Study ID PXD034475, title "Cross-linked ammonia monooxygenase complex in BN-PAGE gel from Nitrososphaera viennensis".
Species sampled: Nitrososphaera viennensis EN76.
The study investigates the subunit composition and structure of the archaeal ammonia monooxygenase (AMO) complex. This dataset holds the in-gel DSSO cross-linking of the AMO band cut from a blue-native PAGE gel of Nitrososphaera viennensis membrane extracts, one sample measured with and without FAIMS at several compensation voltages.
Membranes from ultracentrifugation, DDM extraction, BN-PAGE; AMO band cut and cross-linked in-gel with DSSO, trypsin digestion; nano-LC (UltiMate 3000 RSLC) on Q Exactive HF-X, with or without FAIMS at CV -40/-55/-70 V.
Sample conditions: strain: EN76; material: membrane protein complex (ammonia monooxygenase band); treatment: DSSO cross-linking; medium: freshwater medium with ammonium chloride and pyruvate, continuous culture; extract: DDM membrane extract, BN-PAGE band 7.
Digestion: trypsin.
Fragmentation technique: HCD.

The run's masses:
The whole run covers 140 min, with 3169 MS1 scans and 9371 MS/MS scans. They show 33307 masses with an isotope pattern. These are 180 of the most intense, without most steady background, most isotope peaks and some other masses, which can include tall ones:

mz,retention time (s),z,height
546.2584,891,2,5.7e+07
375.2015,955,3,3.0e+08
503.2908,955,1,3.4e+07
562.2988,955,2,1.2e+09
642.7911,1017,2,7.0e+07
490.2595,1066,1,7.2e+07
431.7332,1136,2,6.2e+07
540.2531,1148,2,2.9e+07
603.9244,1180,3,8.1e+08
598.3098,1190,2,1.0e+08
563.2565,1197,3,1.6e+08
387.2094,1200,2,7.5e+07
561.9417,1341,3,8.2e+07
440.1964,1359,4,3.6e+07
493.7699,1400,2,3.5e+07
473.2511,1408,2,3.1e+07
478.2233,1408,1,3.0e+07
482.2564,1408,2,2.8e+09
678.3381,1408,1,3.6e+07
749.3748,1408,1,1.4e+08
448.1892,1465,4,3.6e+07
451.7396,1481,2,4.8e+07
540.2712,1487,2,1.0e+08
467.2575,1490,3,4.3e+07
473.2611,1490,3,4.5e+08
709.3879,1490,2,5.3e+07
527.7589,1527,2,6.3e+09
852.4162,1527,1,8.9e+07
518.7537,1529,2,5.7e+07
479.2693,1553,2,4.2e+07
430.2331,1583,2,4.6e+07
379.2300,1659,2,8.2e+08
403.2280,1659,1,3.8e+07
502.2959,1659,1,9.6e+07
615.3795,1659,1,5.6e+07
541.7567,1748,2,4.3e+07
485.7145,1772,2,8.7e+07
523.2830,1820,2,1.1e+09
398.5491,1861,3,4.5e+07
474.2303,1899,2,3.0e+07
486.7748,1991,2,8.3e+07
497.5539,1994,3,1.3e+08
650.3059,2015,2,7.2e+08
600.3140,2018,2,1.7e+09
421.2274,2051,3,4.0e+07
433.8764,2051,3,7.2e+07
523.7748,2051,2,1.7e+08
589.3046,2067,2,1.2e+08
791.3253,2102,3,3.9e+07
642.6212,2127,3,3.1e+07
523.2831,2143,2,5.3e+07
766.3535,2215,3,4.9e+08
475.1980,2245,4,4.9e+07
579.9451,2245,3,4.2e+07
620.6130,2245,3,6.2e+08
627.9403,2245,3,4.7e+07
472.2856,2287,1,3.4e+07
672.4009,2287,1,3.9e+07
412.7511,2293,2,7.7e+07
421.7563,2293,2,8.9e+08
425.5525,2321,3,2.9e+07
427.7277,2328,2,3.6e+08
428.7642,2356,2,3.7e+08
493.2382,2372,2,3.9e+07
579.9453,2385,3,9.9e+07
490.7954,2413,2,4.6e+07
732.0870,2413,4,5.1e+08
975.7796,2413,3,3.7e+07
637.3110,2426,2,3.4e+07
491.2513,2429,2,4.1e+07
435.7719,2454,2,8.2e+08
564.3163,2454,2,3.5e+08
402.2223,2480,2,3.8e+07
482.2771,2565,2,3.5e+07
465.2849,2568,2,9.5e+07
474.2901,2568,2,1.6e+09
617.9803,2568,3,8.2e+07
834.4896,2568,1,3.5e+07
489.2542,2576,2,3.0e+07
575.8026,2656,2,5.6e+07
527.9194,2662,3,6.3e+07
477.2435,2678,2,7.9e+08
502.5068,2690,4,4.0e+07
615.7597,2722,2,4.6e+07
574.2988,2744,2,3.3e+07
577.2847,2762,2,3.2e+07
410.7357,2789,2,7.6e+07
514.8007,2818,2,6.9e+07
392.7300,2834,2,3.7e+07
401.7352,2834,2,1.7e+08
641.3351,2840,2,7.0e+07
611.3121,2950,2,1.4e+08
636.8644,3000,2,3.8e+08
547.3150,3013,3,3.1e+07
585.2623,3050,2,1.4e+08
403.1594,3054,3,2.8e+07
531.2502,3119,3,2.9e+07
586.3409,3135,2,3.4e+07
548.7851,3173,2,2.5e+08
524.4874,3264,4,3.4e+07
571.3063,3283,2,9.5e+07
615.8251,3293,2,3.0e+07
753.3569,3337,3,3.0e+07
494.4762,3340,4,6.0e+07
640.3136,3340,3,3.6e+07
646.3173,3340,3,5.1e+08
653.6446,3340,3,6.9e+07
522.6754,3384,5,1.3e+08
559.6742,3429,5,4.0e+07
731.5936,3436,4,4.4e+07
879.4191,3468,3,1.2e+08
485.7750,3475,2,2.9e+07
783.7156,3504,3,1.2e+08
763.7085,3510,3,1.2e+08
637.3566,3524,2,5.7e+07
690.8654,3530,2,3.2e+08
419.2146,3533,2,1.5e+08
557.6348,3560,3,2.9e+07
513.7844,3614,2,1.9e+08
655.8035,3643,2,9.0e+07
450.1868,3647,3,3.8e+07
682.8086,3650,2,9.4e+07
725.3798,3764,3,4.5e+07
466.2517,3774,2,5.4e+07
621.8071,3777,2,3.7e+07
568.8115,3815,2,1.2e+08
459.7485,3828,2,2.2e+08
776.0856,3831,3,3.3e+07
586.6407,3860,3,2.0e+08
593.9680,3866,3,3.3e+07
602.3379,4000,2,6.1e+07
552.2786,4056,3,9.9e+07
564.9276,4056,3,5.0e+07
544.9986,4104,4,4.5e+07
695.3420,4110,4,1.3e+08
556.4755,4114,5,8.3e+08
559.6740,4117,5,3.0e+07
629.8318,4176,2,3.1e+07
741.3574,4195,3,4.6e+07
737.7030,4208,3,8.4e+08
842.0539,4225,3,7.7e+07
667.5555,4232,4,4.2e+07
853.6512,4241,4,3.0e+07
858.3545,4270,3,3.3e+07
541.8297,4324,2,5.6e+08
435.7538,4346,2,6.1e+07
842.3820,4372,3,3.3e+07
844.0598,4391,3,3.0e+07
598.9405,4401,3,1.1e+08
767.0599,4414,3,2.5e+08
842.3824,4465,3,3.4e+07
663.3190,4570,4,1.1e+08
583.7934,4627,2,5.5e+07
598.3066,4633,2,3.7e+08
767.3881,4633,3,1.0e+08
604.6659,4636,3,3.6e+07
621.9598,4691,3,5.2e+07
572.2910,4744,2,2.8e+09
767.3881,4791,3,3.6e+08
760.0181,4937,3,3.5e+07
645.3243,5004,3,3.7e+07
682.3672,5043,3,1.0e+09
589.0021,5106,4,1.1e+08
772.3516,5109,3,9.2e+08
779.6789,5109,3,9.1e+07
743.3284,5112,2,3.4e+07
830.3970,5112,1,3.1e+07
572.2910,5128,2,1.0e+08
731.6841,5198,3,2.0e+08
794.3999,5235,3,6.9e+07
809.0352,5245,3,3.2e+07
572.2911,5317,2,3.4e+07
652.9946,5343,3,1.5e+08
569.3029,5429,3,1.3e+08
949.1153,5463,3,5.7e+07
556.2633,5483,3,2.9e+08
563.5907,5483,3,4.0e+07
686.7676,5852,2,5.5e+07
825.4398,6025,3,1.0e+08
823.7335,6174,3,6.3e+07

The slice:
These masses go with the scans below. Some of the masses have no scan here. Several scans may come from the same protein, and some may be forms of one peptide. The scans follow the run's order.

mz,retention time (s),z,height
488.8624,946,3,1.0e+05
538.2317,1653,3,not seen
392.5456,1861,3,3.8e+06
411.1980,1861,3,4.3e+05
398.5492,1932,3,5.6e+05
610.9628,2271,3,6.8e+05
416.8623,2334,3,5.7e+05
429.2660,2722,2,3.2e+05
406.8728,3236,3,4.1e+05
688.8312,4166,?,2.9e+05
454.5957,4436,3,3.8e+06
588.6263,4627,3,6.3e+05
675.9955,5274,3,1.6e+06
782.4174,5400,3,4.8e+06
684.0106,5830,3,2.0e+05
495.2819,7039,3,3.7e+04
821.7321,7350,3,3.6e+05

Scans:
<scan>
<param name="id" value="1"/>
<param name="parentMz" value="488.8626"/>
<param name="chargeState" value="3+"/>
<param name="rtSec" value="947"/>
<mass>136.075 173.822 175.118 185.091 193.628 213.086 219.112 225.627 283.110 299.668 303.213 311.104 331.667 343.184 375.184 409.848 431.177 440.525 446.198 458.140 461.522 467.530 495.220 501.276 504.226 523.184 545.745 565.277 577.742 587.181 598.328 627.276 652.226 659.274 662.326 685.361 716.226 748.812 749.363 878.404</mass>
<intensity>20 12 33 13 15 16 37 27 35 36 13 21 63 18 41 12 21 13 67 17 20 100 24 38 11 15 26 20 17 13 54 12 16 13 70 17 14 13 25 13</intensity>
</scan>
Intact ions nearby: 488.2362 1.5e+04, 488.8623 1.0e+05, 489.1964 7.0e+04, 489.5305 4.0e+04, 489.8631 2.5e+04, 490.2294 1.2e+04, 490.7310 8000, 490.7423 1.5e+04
What each peak is:
175.12	y(1)
303.21	y(2)
225.63	y(3)++
565.28	y(4)
662.33	y(5)
331.67	y(5)++
749.36	y(6)
375.18	y(6)++
878.40	y(7)
504.23	y(8)++
458.14	b(3)
587.18	b(4)
716.23	b(5)
193.63	y(3)-CH4SO++
501.28	y(4)-CH4SO
598.33	y(5)-CH4SO
299.67	y(5)-CH4SO++
685.36	y(6)-CH4SO
343.18	y(6)-CH4SO++
495.22	y(8)-H2O++
467.53	precursor-CH4SO+++
136.08	imm. Y
Leading candidate: MYM(diox)EESPDM(ox)KR (prob. 50%); or M(diox)YMEESPDM(ox)KR (prob. 40%)
The fragments leave the site open.

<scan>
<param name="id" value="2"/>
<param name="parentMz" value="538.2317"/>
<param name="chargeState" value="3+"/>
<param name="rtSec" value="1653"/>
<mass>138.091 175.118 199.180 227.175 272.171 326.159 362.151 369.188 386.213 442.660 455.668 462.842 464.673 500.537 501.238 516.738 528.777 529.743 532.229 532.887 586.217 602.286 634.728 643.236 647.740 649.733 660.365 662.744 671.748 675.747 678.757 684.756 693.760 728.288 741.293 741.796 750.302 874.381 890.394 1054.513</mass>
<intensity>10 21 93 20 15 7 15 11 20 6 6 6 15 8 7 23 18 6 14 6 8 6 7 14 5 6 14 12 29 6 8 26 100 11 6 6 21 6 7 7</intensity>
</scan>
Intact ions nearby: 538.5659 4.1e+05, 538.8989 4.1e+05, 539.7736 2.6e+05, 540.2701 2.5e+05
What each peak is:
175.12	y(1)
272.17	y(2)
386.21	y(3)
501.24	y(4)
602.29	y(5)
890.39	y(8)
586.22	y(11)++
643.24	y(12)++
693.76	y(13)++
462.84	y(13)+++
750.30	y(14)++
500.54	y(14)+++
227.18	b(2)
369.19	y(3)-NH3
634.73	y(12)-NH3++
684.76	y(13)-H2O++
741.29	y(14)-H2O++
741.80	y(14)-NH3++
199.18	a(2)
532.23	precursor-H2O+++
Leading candidate: LITNAGDSSNTDNPR and a calcium ion in place of two protons (+37.947 Da), position not fixed by the fragments (prob. 90%)

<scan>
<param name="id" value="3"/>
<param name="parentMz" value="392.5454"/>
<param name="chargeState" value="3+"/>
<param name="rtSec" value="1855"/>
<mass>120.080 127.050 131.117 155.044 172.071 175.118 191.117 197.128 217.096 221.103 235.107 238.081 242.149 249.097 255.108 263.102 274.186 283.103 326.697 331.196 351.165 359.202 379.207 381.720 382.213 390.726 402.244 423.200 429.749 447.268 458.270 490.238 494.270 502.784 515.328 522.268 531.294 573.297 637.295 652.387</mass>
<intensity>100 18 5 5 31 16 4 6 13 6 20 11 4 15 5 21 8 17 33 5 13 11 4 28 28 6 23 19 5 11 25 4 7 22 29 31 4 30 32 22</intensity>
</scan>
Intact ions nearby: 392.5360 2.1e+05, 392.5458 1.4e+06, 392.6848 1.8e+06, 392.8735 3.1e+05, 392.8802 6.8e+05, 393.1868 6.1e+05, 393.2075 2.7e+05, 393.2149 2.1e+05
What each peak is:
175.12	y(1)
274.19	y(2)
402.24	y(3)
515.33	y(4)
652.39	y(5)
326.70	y(5)++
390.73	y(6)++
447.27	y(7)++
155.04	b(2)
283.10	b(3)
382.21	y(6)-NH3++
502.78	y(8)-NH3++
531.29	y(9)-NH3++
127.05	a(2)
255.11	a(3)
379.21	int(LQH)
Leading candidate: D(-h2o)GQLQHIQVR (prob. 85%); or something unlisted (prob. 15%)

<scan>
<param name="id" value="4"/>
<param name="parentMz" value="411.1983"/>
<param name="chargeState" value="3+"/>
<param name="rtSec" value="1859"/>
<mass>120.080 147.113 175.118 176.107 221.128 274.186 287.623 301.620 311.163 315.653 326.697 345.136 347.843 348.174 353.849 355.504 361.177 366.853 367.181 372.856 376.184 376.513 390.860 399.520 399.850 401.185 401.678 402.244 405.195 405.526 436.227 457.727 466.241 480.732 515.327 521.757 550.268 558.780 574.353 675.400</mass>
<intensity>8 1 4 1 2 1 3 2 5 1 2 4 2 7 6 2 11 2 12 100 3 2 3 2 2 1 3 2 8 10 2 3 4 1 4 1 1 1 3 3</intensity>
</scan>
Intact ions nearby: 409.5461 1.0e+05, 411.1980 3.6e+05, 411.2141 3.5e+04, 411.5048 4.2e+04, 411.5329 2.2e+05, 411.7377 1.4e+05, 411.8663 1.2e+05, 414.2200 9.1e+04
What each peak is: none made
Leading candidate: not identified

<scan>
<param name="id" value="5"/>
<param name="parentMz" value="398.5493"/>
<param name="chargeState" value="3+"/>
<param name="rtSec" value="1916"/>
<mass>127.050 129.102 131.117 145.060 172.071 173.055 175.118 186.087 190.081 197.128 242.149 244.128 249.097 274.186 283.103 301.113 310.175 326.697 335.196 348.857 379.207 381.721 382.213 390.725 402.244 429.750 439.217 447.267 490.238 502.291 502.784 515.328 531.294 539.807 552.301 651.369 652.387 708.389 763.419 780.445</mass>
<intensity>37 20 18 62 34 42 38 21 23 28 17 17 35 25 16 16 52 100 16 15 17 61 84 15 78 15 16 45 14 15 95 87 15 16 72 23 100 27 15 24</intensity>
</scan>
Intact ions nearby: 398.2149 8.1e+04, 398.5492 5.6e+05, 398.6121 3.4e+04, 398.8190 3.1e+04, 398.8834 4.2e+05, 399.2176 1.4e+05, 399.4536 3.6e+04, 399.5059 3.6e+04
Relative to scan 3, this peptide measures about 18.01 Da heavier. Recurring here: that scan's y(1), y(2), y(3), y(4), y(5), y(5)++, y(6)++ and y(7)++. Moved by the same mass: scan 3's b(2) to 173.06, b(3) to 301.11.
What each peak is:
175.12	y(1)
274.19	y(2)
402.24	y(3)
515.33	y(4)
652.39	y(5)
326.70	y(5)++
780.45	y(6)
390.73	y(6)++
447.27	y(7)++
539.81	y(9)++
173.06	b(2)
301.11	b(3)
763.42	y(6)-NH3
382.21	y(6)-NH3++
502.78	y(8)-NH3++
531.29	y(9)-NH3++
283.10	b(3)-H2O
145.06	a(2)
186.09	int(GQ)
242.15	int(QL)
379.21	int(LQH)
Leading candidate: DGQLQHIQVR (prob. 99%)

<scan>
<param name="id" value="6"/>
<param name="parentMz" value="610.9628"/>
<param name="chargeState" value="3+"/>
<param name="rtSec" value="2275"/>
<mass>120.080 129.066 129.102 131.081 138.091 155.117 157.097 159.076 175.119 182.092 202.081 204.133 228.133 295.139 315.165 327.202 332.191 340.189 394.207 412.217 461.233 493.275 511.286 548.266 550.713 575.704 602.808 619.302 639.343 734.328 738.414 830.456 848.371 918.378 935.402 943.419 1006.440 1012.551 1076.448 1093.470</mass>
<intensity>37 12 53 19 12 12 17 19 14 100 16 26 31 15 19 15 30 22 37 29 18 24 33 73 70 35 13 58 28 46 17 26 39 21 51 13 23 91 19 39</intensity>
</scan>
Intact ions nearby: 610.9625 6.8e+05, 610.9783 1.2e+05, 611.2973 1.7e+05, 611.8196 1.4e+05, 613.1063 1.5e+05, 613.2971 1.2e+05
What each peak is:
204.13	y(2)
332.19	y(3)
461.23	y(4)
548.27	y(5)
619.30	y(6)
734.33	y(7)
848.37	y(8)
935.40	y(9)
1006.44	y(10)
1093.47	y(11)
129.07	b(2)
412.22	b(5)
511.29	b(6)
639.34	b(7)
738.41	b(8)
129.10	y(1)-H2O
315.17	y(3)-NH3
918.38	y(9)-NH3
1076.45	y(11)-NH3
295.14	b(4)-H2O
394.21	b(5)-H2O
493.28	b(6)-H2O
131.08	int(SA-CO)
159.08	int(SA)
202.08	int(SN)
228.13	int(VQ)
327.20	int(VVQ)
Leading candidate: AGPSVVQVSASNDASEQGK (prob. 99%)

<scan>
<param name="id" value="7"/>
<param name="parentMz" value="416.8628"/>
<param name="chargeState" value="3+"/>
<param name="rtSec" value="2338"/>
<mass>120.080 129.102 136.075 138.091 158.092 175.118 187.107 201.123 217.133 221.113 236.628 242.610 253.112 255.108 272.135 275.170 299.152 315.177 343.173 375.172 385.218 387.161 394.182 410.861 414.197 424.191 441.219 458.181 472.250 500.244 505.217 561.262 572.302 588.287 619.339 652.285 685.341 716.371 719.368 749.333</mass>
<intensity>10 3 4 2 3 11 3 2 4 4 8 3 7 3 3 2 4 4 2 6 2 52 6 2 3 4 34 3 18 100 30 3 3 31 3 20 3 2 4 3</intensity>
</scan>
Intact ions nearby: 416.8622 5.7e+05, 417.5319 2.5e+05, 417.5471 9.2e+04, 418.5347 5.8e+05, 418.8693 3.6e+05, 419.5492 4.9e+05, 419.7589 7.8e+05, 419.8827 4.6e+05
What each peak is:
175.12	y(1)
505.22	y(5)
253.11	y(5)++
652.29	y(6)
749.33	y(7)
375.17	y(7)++
272.14	b(2)
387.16	b(3)
500.24	b(4)
299.15	b(5)++
158.09	y(1)-NH3
315.18	y(3)-CH4SO
441.22	y(5)-CH4SO
221.11	y(5)-CH4SO++
588.29	y(6)-CH4SO
685.34	y(7)-CH4SO
343.17	y(7)-CH4SO++
255.11	b(2)-NH3
472.25	a(4)
410.86	precursor-H2O+++
385.22	int(RDL)
120.08	imm. F
Leading candidate: DRDLPFGS(-h2o)GM(ox)R (prob. 85%); or something unlisted (prob. 15%)

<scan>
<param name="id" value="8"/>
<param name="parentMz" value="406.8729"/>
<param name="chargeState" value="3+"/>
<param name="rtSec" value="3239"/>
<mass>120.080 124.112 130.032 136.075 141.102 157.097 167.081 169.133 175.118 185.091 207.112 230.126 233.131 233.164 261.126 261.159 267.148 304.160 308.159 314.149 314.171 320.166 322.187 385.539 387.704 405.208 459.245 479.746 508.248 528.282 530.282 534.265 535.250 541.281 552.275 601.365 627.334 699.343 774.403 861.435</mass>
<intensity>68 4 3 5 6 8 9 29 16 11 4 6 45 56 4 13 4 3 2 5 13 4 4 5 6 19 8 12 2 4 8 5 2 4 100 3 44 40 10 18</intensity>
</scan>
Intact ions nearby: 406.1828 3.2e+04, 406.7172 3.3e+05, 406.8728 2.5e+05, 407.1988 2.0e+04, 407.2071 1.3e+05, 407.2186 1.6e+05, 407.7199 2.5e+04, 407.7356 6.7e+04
What each peak is:
175.12	y(1)
322.19	y(2)
459.25	y(3)
230.13	y(3)++
530.28	y(4)
627.33	y(5)
314.17	y(5)++
774.40	y(6)
387.70	y(6)++
861.44	y(7)
479.75	y(8)++
320.17	y(8)+++
261.13	b(2)
528.28	b(5)-CH4SO
233.13	a(2)
385.54	precursor-CH4SO+++
157.10	int(PS-CO)
167.08	int(PS-H2O)
185.09	int(PS)
120.08	imm. F
Leading candidate: M(ox)LPSFPAHFR (prob. 99%)

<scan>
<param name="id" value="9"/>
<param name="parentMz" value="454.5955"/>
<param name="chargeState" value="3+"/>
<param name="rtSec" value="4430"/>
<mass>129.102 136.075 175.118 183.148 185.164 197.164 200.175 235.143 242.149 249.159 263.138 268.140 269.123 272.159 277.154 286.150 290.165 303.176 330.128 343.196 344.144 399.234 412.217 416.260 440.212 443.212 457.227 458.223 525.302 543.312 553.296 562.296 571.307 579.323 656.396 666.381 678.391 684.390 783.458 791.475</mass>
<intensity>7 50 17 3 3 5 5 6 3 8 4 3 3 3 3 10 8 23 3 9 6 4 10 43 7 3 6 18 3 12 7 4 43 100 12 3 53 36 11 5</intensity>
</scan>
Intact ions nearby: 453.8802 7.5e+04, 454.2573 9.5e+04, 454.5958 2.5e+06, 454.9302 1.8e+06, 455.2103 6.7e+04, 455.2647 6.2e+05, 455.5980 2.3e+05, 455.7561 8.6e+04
What each peak is:
175.12	y(1)
303.18	y(2)
416.26	y(3)
579.32	y(4)
290.17	y(4)++
678.39	y(5)
791.48	y(6)
343.20	b(3)
458.22	b(4)
571.31	b(5)
684.39	b(6)
783.46	b(7)
286.15	y(2)-NH3
399.23	y(3)-NH3
562.30	y(4)-NH3
440.21	b(4)-H2O
553.30	b(5)-H2O
277.15	b(5)-H2O++
666.38	b(6)-H2O
200.18	a(2)
543.31	a(5)
656.40	a(6)
235.14	int(VY-CO)
242.15	int(LQ)
263.14	int(VY)
330.13	int(VDD)
344.14	int(DDI)
443.21	int(VDDI)
457.23	int(DDIL)
136.08	imm. Y
Leading candidate: KVDDILVYLQR (prob. 99%)

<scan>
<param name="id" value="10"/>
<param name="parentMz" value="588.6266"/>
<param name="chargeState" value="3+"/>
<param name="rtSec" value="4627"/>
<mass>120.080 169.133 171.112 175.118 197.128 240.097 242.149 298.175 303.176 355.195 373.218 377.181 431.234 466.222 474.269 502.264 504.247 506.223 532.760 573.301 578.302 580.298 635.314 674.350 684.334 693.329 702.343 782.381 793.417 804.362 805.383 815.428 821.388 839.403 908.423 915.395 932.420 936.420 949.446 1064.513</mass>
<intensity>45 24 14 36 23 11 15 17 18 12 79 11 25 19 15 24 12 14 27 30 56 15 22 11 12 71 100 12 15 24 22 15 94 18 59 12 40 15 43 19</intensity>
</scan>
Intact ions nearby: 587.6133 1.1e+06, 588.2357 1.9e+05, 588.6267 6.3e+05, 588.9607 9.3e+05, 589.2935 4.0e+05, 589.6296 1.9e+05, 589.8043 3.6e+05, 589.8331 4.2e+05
What each peak is:
175.12	y(1)
303.18	y(2)
431.23	y(3)
578.30	y(4)
693.33	y(5)
821.39	y(6)
949.45	y(7)
197.13	b(2)
298.18	b(3)
355.20	b(4)
502.26	b(5)
573.30	b(6)
702.34	b(7)
815.43	b(8)
804.36	y(6)-NH3
932.42	y(7)-NH3
466.22	y(7)-H2O++
684.33	b(7)-H2O
169.13	a(2)
474.27	a(5)
674.35	a(7)
242.15	int(IQ)
377.18	int(TGFA)
120.08	imm. F
Leading candidate: PVTGFAEIQQDFQQR (prob. 99%)

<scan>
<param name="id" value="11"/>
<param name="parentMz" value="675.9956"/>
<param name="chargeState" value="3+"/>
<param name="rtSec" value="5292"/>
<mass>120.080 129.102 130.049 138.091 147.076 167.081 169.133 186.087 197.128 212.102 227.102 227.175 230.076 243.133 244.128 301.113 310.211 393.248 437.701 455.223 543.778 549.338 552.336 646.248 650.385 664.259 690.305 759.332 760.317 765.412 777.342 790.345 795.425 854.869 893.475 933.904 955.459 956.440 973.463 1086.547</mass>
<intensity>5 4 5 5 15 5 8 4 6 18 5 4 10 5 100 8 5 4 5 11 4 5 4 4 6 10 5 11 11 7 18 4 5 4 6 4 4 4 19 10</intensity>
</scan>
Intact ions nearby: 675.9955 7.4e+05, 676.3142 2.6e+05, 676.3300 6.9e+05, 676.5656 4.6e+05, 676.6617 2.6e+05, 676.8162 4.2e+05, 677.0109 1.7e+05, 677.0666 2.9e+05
What each peak is:
147.08	y(1)
244.13	y(2)
455.22	y(4)
186.09	b(2)
664.26	b(6)
777.34	b(7)
973.46	b(9)
1086.55	b(10)
130.05	y(1)-NH3
227.10	y(2)-NH3
646.25	b(6)-H2O
759.33	b(7)-H2O
760.32	b(7)-NH3
955.46	b(9)-H2O
956.44	b(9)-NH3
169.13	int(PV-CO)
197.13	int(PV)
212.10	int(NP)
227.18	int(LL)
243.13	int(EI)
310.21	int(IPV)
552.34	int(PVLLE)
Leading candidate: ANTTM(ox)EIPVLLEENPNPQ (prob. 90%)

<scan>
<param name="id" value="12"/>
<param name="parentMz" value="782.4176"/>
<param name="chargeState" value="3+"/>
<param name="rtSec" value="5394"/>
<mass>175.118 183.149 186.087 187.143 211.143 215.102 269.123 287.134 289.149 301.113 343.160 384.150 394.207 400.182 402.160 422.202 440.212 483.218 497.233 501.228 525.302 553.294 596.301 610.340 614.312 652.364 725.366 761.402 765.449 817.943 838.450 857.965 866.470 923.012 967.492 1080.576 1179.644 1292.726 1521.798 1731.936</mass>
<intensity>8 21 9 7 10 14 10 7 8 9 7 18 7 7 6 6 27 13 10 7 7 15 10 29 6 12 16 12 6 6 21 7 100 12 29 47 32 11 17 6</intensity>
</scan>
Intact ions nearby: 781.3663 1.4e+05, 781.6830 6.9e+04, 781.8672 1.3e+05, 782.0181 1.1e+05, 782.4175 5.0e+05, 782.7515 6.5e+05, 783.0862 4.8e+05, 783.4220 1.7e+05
What each peak is:
175.12	y(1)
610.34	y(5)
725.37	y(6)
838.45	y(7)
967.49	y(8)
1080.58	y(9)
1179.64	y(10)
1292.73	y(11)
1521.80	y(14)
761.40	y(14)++
817.94	y(15)++
1731.94	y(16)
866.47	y(16)++
923.01	y(17)++
215.10	b(2)
400.18	b(4)
501.23	b(5)
614.31	b(6)
857.97	y(16)-NH3++
483.22	b(5)-H2O
596.30	b(6)-H2O
183.15	int(IP-CO)
186.09	int(GQ)
211.14	int(IP)
269.12	int(GQT-H2O)
287.13	int(GQT)
301.11	int(DGQ)
343.16	int(LGGD)
402.16	int(DGQT)
440.21	int(PLGGD)
553.29	int(PLGGDI)
Leading candidate: VDGQTIPLGGDIVLELDGHQIR (prob. 99%)

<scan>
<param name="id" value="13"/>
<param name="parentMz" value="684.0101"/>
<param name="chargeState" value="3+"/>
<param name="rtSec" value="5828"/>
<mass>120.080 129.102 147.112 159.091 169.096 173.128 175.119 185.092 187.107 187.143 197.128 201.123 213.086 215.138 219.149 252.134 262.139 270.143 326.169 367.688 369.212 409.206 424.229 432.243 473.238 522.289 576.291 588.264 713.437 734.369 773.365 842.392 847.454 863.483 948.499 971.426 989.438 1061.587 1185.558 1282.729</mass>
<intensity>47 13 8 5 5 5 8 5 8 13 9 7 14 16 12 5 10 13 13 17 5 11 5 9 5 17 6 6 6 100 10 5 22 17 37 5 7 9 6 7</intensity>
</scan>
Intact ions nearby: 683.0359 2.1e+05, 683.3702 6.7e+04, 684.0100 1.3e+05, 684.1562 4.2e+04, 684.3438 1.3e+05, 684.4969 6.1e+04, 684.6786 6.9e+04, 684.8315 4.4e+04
What each peak is:
147.11	y(1)
262.14	y(2)
409.21	y(3)
522.29	y(4)
734.37	y(6)
367.69	y(6)++
847.45	y(7)
424.23	y(7)++
948.50	y(8)
1061.59	y(9)
187.11	b(2)
773.37	b(8)
989.44	b(10)
129.10	y(1)-H2O
169.10	b(2)-H2O
270.14	b(3)-H2O
369.21	b(4)-H2O
842.39	b(9)-H2O
971.43	b(10)-H2O
1185.56	b(12)-H2O
173.13	int(TV-CO)
185.09	int(PD-CO)
187.14	int(LT-CO)
197.13	int(LT-H2O)
201.12	int(TV)
213.09	int(PD)
215.14	int(LT)
326.17	int(LPD)
473.24	int(PDLF)
588.26	int(PDLFD)
120.08	imm. F
Leading candidate: VSTVEAADSELTLPDLFDK (prob. 99%)

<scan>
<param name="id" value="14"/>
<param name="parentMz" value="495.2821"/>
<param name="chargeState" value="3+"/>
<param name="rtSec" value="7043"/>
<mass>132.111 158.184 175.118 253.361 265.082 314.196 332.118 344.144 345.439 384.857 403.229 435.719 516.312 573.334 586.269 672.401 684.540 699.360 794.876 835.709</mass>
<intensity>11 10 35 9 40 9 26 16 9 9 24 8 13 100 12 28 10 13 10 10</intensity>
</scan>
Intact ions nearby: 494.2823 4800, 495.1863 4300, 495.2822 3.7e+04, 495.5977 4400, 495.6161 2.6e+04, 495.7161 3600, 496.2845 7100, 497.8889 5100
What each peak is:
175.12	y(1)
403.23	y(3)
516.31	y(4)
573.33	y(5)
672.40	y(6)
699.36	b(6)
344.14	int(DEV)
Leading candidate: IDEVLELVGLLDR (prob. 99%)

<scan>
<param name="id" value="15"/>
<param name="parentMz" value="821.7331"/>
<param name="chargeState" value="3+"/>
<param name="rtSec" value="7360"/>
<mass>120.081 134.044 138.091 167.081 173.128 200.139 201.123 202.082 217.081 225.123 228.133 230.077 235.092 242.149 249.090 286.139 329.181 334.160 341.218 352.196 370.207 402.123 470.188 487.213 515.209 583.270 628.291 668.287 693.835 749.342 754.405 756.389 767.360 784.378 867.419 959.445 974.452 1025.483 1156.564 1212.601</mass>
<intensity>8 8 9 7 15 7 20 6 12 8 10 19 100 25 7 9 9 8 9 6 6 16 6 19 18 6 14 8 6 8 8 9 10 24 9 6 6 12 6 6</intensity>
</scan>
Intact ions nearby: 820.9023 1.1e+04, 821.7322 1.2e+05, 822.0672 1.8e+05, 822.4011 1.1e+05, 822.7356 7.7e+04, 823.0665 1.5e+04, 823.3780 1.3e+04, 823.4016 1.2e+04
What each peak is:
134.04	y(1)
235.09	y(2)
242.15	b(3)
341.22	b(4)
217.08	y(2)-H2O
1156.56	b(24)-H2O++
202.08	int(SGG)
228.13	int(GGL)
286.14	int(DAV)
Leading candidate: AGLVDDSTMDAVVKQIAASGGLETD (prob. 60%); or something unlisted (prob. 40%)

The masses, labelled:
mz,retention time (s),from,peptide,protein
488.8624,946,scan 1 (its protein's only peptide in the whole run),MYM(diox)EESPDM(ox)KR (site uncertain),nuoN (rests on one peptide)
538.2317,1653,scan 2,"LITNAGDSSNTDNPR and a calcium ion in place of two protons (+37.947 Da), position not fixed by the fragments",Putative 2-alkenal reductase (A0A060HP70)
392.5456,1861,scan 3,D(-h2o)GQLQHIQVR,Putative 2-alkenal reductase (A0A060HP70)
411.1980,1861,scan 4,unknown,-
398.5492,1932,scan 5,DGQLQHIQVR,Putative 2-alkenal reductase (A0A060HP70)
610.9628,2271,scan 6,AGPSVVQVSASNDASEQGK,Putative 2-alkenal reductase (A0A060HP70)
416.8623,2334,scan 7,DRDLPFGS(-h2o)GM(ox)R,tRNA (guanine(46)-N(7))-methyltransferase (A0A060HKM2)
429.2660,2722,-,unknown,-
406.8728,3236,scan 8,M(ox)LPSFPAHFR,pyrE
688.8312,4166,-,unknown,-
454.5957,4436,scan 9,KVDDILVYLQR,Putative 2-alkenal reductase (A0A060HP70)
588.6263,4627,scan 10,PVTGFAEIQQDFQQR,PDZ domain-containing protein (A0A060HMI8)
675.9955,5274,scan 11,ANTTM(ox)EIPVLLEENPNPQ,PDZ domain-containing protein (A0A060HMI8)
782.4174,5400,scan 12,VDGQTIPLGGDIVLELDGHQIR,Putative 2-alkenal reductase (A0A060HP70)
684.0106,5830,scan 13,VSTVEAADSELTLPDLFDK,Putative 2-alkenal reductase (A0A060HP70)
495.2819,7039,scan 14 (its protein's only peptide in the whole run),IDEVLELVGLLDR,"ABC efflux transporter, ATP-binding protein, Drug Exporter-1 (DrugE1) Family (A0A060HMQ6) (rests on one peptide)"
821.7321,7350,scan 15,AGLVDDSTMDAVVKQIAASGGLETD (uncertain),"pyrE, if the peptide is right"

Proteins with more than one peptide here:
- Scans 2, 3, 5, 6, 9, 12 and 13: 6 peptides of Putative 2-alkenal reductase (NVIE_011300, A0A060HP70). These scans cover residues 41-55, 68-105, 339-371 and 386-395 of its 406 residues.
- Scans 10 and 11: 2 peptides of PDZ domain-containing protein (NVIE_002040, A0A060HMI8). These scans cover residues 111-125 and 138-155 of its 155 residues.